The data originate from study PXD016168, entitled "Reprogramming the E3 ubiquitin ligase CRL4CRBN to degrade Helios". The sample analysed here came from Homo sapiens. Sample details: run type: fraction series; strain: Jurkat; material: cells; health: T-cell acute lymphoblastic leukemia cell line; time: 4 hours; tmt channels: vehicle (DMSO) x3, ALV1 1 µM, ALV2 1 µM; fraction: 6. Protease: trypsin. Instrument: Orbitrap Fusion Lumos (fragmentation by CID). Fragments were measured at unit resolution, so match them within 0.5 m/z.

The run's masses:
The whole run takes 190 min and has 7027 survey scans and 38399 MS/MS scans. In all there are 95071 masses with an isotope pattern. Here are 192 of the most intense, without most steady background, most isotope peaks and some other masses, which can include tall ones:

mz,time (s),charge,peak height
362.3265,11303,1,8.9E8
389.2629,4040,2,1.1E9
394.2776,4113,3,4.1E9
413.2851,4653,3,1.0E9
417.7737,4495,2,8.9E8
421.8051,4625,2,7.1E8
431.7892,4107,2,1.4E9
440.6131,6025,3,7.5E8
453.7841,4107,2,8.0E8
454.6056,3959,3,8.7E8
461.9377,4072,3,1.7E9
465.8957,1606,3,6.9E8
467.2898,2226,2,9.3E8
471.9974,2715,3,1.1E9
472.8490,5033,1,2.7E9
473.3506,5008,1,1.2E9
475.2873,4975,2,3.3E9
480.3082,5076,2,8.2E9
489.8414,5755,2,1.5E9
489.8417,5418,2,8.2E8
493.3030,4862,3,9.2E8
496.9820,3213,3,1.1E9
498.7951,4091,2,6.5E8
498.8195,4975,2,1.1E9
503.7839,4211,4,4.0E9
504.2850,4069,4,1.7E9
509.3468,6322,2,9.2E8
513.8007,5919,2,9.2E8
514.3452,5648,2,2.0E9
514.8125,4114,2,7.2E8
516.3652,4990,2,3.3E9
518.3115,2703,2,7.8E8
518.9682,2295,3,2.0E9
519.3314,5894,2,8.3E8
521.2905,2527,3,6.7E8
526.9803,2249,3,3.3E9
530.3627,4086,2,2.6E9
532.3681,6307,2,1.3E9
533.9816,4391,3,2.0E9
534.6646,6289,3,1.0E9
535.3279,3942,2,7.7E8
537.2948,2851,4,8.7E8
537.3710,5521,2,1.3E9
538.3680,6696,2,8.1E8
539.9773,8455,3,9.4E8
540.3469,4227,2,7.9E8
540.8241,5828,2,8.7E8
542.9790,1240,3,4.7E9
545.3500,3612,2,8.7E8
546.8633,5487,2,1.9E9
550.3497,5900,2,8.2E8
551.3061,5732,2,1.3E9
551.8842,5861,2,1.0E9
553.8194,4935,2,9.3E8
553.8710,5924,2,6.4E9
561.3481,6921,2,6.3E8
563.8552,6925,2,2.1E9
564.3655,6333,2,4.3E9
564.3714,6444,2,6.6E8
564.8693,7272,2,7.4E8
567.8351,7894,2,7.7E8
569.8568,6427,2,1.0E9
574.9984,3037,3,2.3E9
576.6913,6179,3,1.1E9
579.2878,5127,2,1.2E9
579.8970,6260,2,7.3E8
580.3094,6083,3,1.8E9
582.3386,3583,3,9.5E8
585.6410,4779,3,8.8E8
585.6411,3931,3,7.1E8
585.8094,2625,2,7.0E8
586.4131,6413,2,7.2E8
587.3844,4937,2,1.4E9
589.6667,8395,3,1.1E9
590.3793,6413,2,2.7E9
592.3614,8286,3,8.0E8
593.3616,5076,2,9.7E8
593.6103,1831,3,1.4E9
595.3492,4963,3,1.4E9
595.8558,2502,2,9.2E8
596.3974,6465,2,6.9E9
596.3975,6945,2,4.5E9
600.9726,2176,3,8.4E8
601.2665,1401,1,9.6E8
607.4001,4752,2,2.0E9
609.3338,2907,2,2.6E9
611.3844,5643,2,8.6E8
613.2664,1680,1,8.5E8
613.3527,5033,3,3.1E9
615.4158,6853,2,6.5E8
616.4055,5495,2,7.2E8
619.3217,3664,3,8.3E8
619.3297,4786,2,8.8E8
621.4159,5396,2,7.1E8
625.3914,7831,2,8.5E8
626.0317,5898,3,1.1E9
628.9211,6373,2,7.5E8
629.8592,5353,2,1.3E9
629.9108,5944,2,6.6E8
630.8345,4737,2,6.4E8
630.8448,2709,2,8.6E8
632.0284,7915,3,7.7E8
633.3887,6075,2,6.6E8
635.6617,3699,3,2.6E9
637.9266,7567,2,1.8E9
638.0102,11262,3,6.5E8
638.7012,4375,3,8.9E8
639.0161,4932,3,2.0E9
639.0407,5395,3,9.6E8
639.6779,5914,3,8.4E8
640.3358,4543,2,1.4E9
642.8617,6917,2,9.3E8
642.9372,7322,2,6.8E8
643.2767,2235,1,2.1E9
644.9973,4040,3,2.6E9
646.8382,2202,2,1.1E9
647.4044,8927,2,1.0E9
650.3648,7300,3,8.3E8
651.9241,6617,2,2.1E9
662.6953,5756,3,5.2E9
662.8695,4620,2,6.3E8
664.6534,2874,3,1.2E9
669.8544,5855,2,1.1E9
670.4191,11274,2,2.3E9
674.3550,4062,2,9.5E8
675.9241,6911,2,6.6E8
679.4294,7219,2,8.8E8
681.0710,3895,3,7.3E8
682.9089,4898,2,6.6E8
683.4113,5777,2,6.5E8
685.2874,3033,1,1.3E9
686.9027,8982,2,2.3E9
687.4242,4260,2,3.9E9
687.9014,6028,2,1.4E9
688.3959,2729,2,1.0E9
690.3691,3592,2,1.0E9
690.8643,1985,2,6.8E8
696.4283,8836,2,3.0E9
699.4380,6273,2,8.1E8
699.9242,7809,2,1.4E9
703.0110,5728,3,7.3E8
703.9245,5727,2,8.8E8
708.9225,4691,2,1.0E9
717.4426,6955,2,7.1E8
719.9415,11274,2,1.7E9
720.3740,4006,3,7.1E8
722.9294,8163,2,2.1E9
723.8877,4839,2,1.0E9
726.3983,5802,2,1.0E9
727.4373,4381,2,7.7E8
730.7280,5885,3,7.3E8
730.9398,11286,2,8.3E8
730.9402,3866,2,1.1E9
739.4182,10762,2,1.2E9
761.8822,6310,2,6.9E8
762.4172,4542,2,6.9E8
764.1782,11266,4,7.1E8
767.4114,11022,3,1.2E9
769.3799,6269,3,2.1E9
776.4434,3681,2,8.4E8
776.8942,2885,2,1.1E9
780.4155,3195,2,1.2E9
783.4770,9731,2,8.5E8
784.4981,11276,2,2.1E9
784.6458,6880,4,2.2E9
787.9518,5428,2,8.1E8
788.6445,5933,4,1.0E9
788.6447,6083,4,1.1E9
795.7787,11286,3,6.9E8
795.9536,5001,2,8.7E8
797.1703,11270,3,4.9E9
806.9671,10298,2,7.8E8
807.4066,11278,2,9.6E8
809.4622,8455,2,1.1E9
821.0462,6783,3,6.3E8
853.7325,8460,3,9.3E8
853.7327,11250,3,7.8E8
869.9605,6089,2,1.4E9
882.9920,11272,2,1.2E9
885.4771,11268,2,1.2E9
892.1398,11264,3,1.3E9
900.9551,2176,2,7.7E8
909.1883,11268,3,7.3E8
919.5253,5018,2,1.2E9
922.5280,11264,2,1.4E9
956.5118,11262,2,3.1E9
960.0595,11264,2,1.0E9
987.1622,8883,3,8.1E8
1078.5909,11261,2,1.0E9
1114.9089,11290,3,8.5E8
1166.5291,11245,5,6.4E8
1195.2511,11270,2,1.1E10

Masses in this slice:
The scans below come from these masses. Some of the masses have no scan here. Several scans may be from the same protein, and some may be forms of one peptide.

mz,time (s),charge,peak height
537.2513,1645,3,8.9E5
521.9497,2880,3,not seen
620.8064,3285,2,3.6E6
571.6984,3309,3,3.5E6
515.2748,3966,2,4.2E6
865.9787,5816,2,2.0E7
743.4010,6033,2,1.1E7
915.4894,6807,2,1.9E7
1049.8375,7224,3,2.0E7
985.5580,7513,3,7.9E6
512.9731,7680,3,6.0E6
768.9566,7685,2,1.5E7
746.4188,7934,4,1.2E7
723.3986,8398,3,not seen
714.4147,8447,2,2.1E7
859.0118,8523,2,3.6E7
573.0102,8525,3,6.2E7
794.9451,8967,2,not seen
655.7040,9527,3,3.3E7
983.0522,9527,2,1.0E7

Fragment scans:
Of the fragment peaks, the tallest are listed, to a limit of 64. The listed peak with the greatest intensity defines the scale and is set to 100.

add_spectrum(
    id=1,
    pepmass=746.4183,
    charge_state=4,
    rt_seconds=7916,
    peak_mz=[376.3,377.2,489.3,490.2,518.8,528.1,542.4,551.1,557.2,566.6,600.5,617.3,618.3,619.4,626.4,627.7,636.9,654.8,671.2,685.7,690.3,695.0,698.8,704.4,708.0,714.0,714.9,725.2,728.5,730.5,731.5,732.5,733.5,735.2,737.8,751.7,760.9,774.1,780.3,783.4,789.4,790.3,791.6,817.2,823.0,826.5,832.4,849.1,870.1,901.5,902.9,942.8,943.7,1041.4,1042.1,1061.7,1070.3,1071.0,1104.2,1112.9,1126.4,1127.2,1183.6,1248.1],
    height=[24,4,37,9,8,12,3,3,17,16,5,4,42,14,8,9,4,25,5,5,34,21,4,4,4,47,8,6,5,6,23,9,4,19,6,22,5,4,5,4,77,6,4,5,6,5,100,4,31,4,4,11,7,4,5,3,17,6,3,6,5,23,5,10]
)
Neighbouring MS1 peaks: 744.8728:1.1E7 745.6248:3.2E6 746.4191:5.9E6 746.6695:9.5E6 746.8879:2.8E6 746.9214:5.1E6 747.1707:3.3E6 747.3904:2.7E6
Likeliest peptide: (+229.16)-IVS(+27.99)RPEELREDDVGTGAGLLEIK(+229.16), 0.70; or none of these, 0.30
Matched peaks: 832.4 b21+++, 789.4 b20+++, 714.0 b18+++, 618.3 y3+, 489.3 y2+, 870.1 b22+++, 376.3 y1+, 731.5 y4+, 695.0 b17+++, 1070.3 b18++, 566.6 b12+++, 619.4 y3+ iso1, 528.1 b11+++, 1248.1 b21++, 732.5 y4+ iso1, 490.2 y2+ iso1, 791.6 b11++, 849.1 b12++, 377.2 y1+ iso1, 1041.4 b17++

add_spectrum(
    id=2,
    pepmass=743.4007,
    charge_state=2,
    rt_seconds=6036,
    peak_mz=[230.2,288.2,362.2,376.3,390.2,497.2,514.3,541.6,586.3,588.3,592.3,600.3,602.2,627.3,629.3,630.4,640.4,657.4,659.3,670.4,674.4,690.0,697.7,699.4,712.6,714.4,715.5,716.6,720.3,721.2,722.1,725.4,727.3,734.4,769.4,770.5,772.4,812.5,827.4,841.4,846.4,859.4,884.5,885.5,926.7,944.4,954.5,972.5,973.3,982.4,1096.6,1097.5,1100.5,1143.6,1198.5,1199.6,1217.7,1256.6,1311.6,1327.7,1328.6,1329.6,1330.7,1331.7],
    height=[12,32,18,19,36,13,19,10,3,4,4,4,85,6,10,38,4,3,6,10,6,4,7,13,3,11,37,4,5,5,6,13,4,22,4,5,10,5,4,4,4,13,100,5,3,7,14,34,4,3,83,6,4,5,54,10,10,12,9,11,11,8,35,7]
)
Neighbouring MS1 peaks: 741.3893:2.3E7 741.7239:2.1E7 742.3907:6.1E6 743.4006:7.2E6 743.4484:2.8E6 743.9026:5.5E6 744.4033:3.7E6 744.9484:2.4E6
Likeliest peptide: (+229.16)-C(+57.02)PDGISIPELR, 0.99
Matched peaks: 884.5 y8+, 602.2 b3+, 1096.6 y10+, 1198.5 b9+, 390.2 b1+, 972.5 b7+, 288.2 y2+, 734.4 precursor-H2O++, 514.3 y4+, 362.2 a1+, 954.5 b7-H2O+, 859.4 b6+, 497.2 y4-NH3+, 714.4 y6+, 772.4 b5+, 1199.6 b9+ iso1, 1311.6 b10+, 944.4 a7+, 659.3 b4+, 1097.5 y10+ iso1, 627.3 y5+, 885.5 y8+ iso1, 841.4 b6-H2O+, 973.3 b7+ iso1, 827.4 y7+, 982.4 y9-NH3+

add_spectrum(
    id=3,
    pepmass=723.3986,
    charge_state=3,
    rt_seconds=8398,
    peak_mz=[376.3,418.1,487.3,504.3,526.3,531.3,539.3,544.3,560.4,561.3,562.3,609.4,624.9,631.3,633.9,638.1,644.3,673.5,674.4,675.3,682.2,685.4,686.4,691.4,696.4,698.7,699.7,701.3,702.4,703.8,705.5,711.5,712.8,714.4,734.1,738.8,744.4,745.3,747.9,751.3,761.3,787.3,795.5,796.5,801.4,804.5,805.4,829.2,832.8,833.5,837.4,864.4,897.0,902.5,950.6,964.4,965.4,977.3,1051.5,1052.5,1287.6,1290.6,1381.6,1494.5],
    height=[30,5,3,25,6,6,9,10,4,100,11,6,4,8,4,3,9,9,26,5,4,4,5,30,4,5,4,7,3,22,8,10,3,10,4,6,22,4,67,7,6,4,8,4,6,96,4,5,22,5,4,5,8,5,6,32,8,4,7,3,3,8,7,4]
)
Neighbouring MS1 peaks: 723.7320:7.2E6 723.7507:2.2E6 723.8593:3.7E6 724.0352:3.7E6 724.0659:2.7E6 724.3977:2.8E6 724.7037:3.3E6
Likeliest peptide: (+229.16)-AC(+57.02)GLLGYSSQDLIGQK(+229.16), 0.99
Matched peaks: 561.3 y3+, 804.5 b13++, 747.9 b12++, 964.4 b7+, 691.4 b11++, 376.3 y1+, 674.4 y4+, 504.3 y2+, 832.8 b14++, 744.4 b5+, 562.3 y3+ iso1, 544.3 y3-NH3+, 965.4 b7+ iso1, 897.0 b15++, 631.3 b4+, 795.5 b13-H2O++, 1381.6 b11+, 1051.5 b8+, 801.4 b6+, 526.3 b8++, 902.5 y6+, 624.9 b10-H2O++, 745.3 b5+ iso1, 633.9 b10++, 1052.5 b8+ iso1, 487.3 y2-NH3+

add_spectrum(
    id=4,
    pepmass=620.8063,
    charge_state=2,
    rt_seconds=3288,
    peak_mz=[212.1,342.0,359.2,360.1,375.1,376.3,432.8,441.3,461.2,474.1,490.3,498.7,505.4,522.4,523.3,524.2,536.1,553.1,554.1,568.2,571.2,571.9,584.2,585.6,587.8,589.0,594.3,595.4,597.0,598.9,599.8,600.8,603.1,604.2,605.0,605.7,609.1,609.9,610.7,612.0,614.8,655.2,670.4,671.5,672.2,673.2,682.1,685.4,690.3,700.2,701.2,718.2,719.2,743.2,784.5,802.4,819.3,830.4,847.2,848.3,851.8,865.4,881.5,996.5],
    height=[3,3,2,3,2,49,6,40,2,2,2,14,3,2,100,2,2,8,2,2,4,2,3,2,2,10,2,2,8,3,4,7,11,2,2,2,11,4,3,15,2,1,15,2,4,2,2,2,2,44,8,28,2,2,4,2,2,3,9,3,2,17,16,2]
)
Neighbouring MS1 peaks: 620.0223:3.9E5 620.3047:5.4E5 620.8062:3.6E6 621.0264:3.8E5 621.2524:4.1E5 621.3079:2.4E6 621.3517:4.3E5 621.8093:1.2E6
Likeliest peptide: EDDPNFFK(+229.16), 0.99
Matched peaks: 523.3 y2+, 376.3 y1+, 700.2 b6-H2O+, 441.3 y5++, 718.2 b6+, 865.4 b7+, 881.5 y5+, 670.4 y3+, 612.0 precursor-H2O++, 498.7 y6++, 847.2 b7-H2O+, 553.1 b5-H2O+, 784.5 y4+, 571.2 b5+, 342.0 b3-H2O+, 360.1 b3+, 505.4 y2-H2O+, 996.5 y6+, 719.2 b6+ iso1, 524.2 y2+ iso1, 671.5 y3+ iso1

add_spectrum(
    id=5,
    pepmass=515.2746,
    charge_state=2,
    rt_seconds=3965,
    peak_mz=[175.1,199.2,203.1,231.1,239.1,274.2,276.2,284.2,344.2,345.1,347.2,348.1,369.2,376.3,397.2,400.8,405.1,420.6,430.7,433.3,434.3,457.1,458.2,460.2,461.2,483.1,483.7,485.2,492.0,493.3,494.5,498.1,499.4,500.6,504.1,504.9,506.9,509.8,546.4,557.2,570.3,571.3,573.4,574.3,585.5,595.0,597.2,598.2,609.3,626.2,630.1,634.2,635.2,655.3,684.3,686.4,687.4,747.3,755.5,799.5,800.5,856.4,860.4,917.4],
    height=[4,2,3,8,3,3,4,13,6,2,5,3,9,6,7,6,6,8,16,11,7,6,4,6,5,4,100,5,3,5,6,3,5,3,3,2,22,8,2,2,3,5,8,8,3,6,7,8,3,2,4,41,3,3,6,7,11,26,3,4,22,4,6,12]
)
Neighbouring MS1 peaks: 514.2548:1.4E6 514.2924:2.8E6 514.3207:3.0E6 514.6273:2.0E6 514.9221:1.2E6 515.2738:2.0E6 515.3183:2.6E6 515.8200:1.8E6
Likeliest peptide: (+42.01)-MGLLSDPVR, 0.65; or none of these, 0.35
Matched peaks: 231.1 b2+, 573.4 y5+, 686.4 y6+, 457.1 b4+, 344.2 b3+, 799.5 y7+, 856.4 y8+, 175.1 y1+, 203.1 a2+, 274.2 y2+

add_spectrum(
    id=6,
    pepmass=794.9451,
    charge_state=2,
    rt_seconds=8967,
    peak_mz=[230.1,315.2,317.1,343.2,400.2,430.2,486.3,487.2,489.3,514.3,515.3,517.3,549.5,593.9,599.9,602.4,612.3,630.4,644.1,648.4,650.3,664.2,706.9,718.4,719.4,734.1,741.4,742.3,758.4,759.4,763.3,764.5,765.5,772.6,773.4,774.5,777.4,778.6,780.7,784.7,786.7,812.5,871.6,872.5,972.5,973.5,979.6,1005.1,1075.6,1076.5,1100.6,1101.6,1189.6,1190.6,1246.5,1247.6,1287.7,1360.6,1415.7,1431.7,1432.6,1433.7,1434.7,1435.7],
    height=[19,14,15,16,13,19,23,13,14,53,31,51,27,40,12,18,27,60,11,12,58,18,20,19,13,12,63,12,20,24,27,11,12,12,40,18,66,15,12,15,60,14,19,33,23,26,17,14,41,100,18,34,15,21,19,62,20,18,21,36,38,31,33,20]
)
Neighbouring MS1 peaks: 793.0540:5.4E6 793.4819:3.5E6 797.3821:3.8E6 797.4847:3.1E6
Likeliest peptide: (+229.16)-LGNPFLTQWQR, 0.99
Matched peaks: 514.3 b3+, 1075.6 y8+, 972.5 b7+, 486.3 a3+, 758.4 b5+, 718.4 y5+, 871.6 b6+, 1246.5 y10+, 1100.6 b8+, 343.2 b1+, 1189.6 y9+, 315.2 a1+, 489.3 y3+, 400.2 b2+

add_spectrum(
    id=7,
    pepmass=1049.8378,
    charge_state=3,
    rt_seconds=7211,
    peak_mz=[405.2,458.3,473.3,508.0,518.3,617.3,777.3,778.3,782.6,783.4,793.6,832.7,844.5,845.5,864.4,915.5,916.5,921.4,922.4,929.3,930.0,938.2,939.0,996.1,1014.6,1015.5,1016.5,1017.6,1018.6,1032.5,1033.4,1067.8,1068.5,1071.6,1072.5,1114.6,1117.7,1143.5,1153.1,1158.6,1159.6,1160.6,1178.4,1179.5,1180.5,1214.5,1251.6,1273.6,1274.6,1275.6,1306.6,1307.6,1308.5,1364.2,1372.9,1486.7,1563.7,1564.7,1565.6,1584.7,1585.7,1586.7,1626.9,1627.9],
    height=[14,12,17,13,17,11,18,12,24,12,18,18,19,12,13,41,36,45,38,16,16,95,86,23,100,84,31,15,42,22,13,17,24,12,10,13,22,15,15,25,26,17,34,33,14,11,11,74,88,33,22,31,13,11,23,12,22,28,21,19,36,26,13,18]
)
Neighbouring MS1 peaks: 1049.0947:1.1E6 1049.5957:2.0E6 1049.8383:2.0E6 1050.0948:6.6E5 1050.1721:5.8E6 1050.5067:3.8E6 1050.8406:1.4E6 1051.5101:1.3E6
Likeliest peptide: (+229.16)-ETPSSLAVGSDPDVGSLQEQGSC(+57.02)VLDDR, 0.99
Matched peaks: 1014.6 b8+, 938.2 y17++, 1273.6 b11+, 921.4 y8+, 915.5 b7+, 1178.4 y10+, 1158.6 b10+, 782.6 y14++, 1563.7 y14+, 1306.6 y11+, 1032.5 y9-NH3+, 844.5 b6+, 1584.7 b14+, 777.3 y6+, 518.3 y4+, 1067.8 y20++, 1143.5 y22-H2O++, 405.2 y3+, 1033.4 y9-NH3+ iso1, 864.4 y7+, 845.5 b6+ iso1, 1071.6 b9+, 617.3 y5+

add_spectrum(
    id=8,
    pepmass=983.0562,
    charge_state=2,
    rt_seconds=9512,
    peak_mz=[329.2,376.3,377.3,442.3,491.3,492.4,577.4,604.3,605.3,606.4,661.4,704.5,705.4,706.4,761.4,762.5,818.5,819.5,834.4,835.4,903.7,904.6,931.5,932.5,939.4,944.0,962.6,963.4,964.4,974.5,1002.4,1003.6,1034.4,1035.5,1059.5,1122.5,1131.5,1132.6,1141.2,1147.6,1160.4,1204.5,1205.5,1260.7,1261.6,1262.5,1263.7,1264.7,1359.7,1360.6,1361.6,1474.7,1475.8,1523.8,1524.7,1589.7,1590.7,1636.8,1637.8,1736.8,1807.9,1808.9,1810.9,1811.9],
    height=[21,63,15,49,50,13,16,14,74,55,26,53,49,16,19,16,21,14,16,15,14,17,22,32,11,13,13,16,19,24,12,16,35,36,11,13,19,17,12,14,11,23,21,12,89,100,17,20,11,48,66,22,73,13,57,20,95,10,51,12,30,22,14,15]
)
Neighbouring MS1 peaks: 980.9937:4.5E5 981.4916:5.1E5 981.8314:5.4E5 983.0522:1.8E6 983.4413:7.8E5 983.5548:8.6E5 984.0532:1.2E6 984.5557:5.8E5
Likeliest peptide: (+229.16)-VLYVGGLAEEVDDK(+229.16), 0.99
Matched peaks: 1261.6 y10+, 605.3 b3+, 376.3 y1+, 704.5 b4+, 491.3 y2+, 705.4 y4+, 442.3 b2+, 1360.6 y11+, 1034.4 y7+, 1204.5 y9+, 931.5 b7+, 1474.7 b12+, 329.2 b1+, 818.5 b6+, 1205.5 y9+ iso1, 1589.7 b13+, 1131.5 b9+, 761.4 b5+, 1132.6 b9+ iso1, 834.4 y5+, 577.4 a3+, 706.4 y4+ iso1, 963.4 y6+, 377.3 y1+ iso1, 819.5 b6+ iso1, 1147.6 y8+, 492.4 y2+ iso1, 1523.8 y12+, 1260.7 b10+, 1002.4 b8+, 1359.7 b11+, 1636.8 y13+

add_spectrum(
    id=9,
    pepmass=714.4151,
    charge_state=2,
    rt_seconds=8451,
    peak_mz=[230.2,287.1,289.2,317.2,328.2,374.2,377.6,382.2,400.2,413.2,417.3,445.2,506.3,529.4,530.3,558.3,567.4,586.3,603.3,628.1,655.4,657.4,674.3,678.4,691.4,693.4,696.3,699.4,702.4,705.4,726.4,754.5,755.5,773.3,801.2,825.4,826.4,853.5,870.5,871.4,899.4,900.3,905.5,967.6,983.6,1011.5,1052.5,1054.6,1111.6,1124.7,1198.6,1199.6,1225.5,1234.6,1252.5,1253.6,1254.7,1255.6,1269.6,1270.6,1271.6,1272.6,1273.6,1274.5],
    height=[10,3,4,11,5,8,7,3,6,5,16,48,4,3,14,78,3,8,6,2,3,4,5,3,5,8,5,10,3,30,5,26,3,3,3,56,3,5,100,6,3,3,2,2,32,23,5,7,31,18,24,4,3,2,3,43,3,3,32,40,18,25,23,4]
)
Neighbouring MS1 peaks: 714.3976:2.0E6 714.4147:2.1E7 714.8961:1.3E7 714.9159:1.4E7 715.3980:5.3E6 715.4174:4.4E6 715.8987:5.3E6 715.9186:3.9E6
Likeliest peptide: (+229.16)-SGALPVAWLER, 0.99
Matched peaks: 870.5 y7+, 558.3 b4+, 825.4 b7+, 445.2 b3+, 1253.6 b10+, 983.6 y8+, 1111.6 y10+, 705.4 precursor-H2O++, 754.5 b6+, 1011.5 b8+, 1124.7 b9+, 417.3 y3+ or a3+, 530.3 a4+, 317.2 b1+, 374.2 b2+, 586.3 y4-NH3+, 1054.6 y9+, 603.3 y4+, 400.2 y3-NH3+, 871.4 y7+ iso1, 674.3 y5+, 726.4 a6+, 853.5 y7-NH3+, 289.2 a1+, 657.4 y5-NH3+, 287.1 y2-NH3+, 826.4 b7+ iso1, 1254.7 b10+ iso1, 773.3 y6+, 655.4 b5+

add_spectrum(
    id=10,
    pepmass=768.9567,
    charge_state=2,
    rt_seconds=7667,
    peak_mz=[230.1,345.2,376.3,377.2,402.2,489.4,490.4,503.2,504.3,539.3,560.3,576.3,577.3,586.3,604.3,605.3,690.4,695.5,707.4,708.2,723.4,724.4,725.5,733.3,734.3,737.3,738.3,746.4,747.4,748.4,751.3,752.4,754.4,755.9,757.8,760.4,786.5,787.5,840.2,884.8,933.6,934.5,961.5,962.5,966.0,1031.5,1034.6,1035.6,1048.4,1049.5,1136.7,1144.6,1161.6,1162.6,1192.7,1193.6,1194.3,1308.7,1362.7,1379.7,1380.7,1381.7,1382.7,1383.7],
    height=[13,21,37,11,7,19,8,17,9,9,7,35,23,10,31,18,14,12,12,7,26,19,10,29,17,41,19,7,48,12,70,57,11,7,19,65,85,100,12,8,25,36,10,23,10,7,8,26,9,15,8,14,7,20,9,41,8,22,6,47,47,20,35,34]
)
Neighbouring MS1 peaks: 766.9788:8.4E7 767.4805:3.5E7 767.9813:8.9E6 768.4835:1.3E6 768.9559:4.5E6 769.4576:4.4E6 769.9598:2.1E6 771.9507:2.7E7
Likeliest peptide: (+229.16)-DGTTFPLSLK(+229.16), 0.99
Matched peaks: 786.5 y5+, 751.3 b5+, 376.3 y1+, 576.3 y3+, 604.3 b4+, 733.3 b5-H2O+, 933.6 y6+, 345.2 b1+, 489.4 y2+, 734.3 b5-H2O+ iso1, 503.2 b3+, 377.2 y1+ iso1, 961.5 b7+, 586.3 b4-H2O+, 1048.4 b8+, 1192.7 y9+, 1034.6 y7+, 490.4 y2+ iso1, 1161.6 b9+, 402.2 b2+, 1031.5 b8-NH3+

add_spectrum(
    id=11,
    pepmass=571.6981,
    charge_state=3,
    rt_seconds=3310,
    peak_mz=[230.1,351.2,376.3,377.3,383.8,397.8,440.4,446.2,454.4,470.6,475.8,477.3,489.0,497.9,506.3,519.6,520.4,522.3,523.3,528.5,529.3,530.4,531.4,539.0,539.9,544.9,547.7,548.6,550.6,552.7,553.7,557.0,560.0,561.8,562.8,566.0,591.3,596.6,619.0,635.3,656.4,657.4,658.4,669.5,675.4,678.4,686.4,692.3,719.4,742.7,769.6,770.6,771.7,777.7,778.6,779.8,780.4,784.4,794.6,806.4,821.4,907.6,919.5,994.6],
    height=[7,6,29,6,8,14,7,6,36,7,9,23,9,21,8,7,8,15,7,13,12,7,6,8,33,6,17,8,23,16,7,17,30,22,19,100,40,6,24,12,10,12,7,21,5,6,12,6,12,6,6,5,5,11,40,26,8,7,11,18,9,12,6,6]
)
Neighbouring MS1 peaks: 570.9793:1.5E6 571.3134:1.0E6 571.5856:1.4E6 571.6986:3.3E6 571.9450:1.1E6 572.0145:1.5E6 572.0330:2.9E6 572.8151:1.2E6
Likeliest peptide: (+229.16)-RPVLVLSQNTK(+229.16), 0.99
Matched peaks: 566.0 precursor-H2O+++, 591.3 y3+, 454.4 b6++, 376.3 y1+, 619.0 b9++, 477.3 y2+, 561.8 b8++, 497.9 b7++, 669.5 b10++, 806.4 y5+, 397.8 b5++, 907.6 b6+, 719.4 y4+, 794.6 b5+, 489.0 b7-H2O++, 678.4 b4-NH3+, 994.6 b7+, 377.3 y1+ iso1, 919.5 y6+

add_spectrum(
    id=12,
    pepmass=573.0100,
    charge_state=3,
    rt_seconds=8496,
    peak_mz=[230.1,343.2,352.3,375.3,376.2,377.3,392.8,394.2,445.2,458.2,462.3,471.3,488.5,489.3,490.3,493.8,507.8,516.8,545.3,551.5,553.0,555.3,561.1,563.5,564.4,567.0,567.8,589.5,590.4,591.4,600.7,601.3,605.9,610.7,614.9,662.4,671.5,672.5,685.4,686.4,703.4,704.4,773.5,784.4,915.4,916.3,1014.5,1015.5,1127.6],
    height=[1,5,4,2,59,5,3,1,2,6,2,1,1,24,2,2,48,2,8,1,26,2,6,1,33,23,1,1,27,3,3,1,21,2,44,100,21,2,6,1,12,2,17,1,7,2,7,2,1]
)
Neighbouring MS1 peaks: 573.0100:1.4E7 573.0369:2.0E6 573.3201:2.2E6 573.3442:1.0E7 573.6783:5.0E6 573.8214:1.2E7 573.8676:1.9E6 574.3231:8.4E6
Likeliest peptide: (+229.16)-EELADQVLTLK(+229.16), 0.99
Matched peaks: 662.4 b10-H2O++, 376.2 y1+, 507.8 b7++, 614.9 b9++, 564.4 b8++, 590.4 y3+, 489.3 y2+, 567.0 precursor-H2O+++, 605.9 b9-H2O++, 671.5 b10++, 703.4 y4+, 915.4 b6+, 1014.5 b7+, 458.2 b6++, 685.4 y4-H2O+, 377.3 y1+ iso1, 352.3 y4++, 591.4 y3+ iso1, 392.8 y5-H2O++, 704.4 y4+ iso1, 490.3 y2+ iso1, 916.3 b6+ iso1, 1015.5 b7+ iso1, 686.4 y4-H2O+ iso1, 1127.6 b8+, 601.3 b3+

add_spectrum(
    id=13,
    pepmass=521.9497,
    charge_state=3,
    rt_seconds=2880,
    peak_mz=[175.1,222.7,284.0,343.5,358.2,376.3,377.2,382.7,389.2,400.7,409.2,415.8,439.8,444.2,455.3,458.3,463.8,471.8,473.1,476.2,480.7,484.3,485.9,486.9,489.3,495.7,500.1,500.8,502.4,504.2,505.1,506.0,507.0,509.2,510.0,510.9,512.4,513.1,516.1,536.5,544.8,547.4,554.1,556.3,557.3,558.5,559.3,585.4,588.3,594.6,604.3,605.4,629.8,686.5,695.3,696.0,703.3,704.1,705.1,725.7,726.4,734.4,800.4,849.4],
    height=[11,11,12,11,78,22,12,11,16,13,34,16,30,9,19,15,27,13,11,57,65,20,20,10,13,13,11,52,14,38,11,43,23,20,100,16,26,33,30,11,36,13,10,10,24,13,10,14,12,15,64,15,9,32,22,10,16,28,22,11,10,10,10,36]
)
Likeliest peptide: (+229.16)-TLIQ(+0.98)NC(+57.02)GASTIR, 0.85; or (+229.16)-TLIQN(+0.98)C(+57.02)GASTIR, 0.10
Localization is not certain.
Matched peaks for the first candidate: 480.7 b6++, 604.3 y6+, 476.2 y4+, 504.2 y9++, 544.8 b8++, 686.5 b4+, 516.1 precursor-H2O+++, 439.8 y8++, 557.3 b3+, 695.3 b11++, 509.2 b7++, 389.2 y3+, 605.4 y6+ iso1, 547.4 y5+, 588.3 b9++, 175.1 y1+, 382.7 y7++, 800.4 b5+, 444.2 b2+

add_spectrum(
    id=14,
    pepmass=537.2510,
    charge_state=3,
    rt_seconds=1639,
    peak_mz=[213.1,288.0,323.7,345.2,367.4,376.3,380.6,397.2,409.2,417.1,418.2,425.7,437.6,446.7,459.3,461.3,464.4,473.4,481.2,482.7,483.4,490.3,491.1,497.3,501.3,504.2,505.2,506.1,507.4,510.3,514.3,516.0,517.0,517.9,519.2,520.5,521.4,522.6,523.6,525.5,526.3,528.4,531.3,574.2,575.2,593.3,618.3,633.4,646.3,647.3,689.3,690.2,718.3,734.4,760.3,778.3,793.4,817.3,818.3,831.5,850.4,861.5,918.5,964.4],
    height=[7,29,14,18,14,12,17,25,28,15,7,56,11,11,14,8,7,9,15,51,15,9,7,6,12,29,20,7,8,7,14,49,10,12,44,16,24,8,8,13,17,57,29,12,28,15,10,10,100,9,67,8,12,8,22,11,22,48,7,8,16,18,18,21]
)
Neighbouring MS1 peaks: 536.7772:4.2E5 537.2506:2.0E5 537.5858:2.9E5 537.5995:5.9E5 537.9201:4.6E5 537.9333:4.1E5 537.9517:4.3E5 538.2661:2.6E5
Likeliest peptide: (+229.16)-C(+57.02)NAAFGAN(+0.98)DFHR, 0.99
Matched peaks: 646.3 b4+, 689.3 y5+, 425.7 b6++, 482.7 y8++, 817.3 y7+, 519.2 b8++, 531.3 precursor-H2O+++, 504.2 b2+, 409.2 y7++, 575.2 b3+, 793.4 b5+, 760.3 y6+, 964.4 y8+, 380.6 y6++, 850.4 b6+, 459.3 y3+, 574.2 y4+, 718.3 b11++, 618.3 a4+, 647.3 b4+ iso1, 690.2 y5+ iso1, 461.3 b7++, 818.3 y7+ iso1

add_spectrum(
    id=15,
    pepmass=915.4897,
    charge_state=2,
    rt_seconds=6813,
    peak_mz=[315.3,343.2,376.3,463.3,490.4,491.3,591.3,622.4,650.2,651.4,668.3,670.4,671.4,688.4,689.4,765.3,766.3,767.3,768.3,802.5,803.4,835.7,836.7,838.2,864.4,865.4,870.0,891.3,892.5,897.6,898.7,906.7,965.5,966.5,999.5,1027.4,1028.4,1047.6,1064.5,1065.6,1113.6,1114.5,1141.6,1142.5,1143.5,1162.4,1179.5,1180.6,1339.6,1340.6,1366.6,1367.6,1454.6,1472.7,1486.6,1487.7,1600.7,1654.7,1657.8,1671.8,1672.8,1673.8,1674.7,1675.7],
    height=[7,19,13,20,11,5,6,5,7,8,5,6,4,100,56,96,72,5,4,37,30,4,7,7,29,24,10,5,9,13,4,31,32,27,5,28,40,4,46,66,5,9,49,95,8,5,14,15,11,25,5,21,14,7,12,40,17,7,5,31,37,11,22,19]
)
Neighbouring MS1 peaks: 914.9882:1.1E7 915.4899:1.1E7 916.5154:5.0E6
Likeliest peptide: (+229.16)-LFC(+57.02)DVYNPQSK(+229.16) via the M+1 peak, 0.95
Matched peaks: 688.4 y4+, 765.3 b4+, 689.4 y4+ iso1, 1141.6 b7+, 1064.5 y7+, 802.5 y5+, 965.5 y6+, 864.4 b5+, 1027.4 b6+, 463.3 y2+, 343.2 b1+, 1179.5 y8+, 376.3 y1+, 1486.6 y10+, 1339.6 y9+, 490.4 b2+, 650.2 b3+, 315.3 a1+, 591.3 y3+, 1366.6 b9+, 622.4 a3+, 999.5 a6+, 1113.6 a7+, 1047.6 y7-NH3+

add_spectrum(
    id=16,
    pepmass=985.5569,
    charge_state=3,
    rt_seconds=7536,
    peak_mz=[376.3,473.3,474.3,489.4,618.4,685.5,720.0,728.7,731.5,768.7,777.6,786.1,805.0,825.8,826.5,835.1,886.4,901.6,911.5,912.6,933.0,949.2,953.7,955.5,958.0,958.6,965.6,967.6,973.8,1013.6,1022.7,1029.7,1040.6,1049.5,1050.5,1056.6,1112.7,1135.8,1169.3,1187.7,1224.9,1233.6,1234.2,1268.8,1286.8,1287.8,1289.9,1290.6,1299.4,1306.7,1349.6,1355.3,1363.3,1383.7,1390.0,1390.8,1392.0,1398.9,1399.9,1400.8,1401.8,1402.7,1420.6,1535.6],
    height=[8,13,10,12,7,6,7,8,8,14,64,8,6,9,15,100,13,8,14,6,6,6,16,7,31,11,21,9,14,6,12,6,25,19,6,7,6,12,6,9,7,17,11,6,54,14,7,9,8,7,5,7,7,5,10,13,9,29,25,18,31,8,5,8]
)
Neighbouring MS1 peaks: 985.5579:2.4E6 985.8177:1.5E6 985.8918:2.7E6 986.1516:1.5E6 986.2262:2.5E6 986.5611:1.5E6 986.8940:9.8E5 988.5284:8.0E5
Likeliest peptide: (+229.16)-IVSRPEELREDDVGTGAGLLEIK(+229.16), 0.99
Matched peaks: 835.1 b12++, 777.6 b11++, 1286.8 y11+, 958.0 y16++, 1401.8 y12+, 1040.6 b7+, 1233.6 b21++, 1287.8 y11+ iso1, 911.5 b6+, 1022.7 y17++ or b7-H2O+, 489.4 y2+, 1135.8 y19++, 1290.6 b22++, 1187.7 y10+, 376.3 y1+, 1402.7 y12+ iso1, 731.5 y4+, 720.0 b10++, 618.4 y3+, 1306.7 y22++, 1029.7 y8+, 1169.3 b20++, 1013.6 y17-H2O++, 685.5 b4+, 1268.8 y11-H2O+, 912.6 b6+ iso1

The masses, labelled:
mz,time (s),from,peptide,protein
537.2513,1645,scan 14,(+229.16)-C(+57.02)NAAFGAN(+0.98)DFHR,RNF20
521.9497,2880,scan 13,(+229.16)-TLIQ(+0.98)NC(+57.02)GASTIR (site uncertain),CCT3
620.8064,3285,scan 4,EDDPNFFK(+229.16),GLUD1 (or a close relative)
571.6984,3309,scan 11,(+229.16)-RPVLVLSQNTK(+229.16),CCT3
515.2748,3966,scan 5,(+42.01)-MGLLSDPVR (uncertain),"GPAA1, if the peptide is right"
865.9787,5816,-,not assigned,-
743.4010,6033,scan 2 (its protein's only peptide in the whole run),(+229.16)-C(+57.02)PDGISIPELR,BTBD10 (rests on one peptide)
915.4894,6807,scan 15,(+229.16)-LFC(+57.02)DVYNPQSK(+229.16) via the M+1 peak,CXXC1
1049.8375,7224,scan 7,(+229.16)-ETPSSLAVGSDPDVGSLQEQGSC(+57.02)VLDDR,PASK
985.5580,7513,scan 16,(+229.16)-IVSRPEELREDDVGTGAGLLEIK(+229.16),CCT3
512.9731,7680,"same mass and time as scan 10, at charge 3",(+229.16)-DGTTFPLSLK(+229.16),PASK
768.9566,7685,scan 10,(+229.16)-DGTTFPLSLK(+229.16),PASK
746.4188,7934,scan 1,(+229.16)-IVS(+27.99)RPEELREDDVGTGAGLLEIK(+229.16) (uncertain),"CCT3, if the peptide is right"
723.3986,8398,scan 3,(+229.16)-AC(+57.02)GLLGYSSQDLIGQK(+229.16),PASK
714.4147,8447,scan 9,(+229.16)-SGALPVAWLER,GPAA1
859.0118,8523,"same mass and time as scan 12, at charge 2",(+229.16)-EELADQVLTLK(+229.16),RNF20
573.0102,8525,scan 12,(+229.16)-EELADQVLTLK(+229.16),RNF20
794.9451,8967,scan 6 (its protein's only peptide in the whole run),(+229.16)-LGNPFLTQWQR,GRK3 (rests on one peptide)
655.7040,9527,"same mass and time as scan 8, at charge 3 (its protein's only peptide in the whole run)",(+229.16)-VLYVGGLAEEVDDK(+229.16),PPIE (rests on one peptide)
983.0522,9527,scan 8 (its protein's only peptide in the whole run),(+229.16)-VLYVGGLAEEVDDK(+229.16),PPIE (rests on one peptide)

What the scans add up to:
- Scans 3, 7 and 10: 3 peptides of PAS domain-containing serine/threonine-protein kinase (PASK, Q96RG2). These scans cover residues 151-166, 305-314 and 768-795 of its 1323 residues.
- Scans 11, 13 and 16: 3 peptides of T-complex protein 1 subunit gamma (CCT3, P49368). These scans cover residues 5-15, 331-353 and 450-461 of its 545 residues. Scan 1 may belong here too.
- Scans 12 and 14: 2 peptides of E3 ubiquitin-protein ligase BRE1A (RNF20, Q5VTR2). These scans cover residues 782-792 and 960-971 of its 975 residues.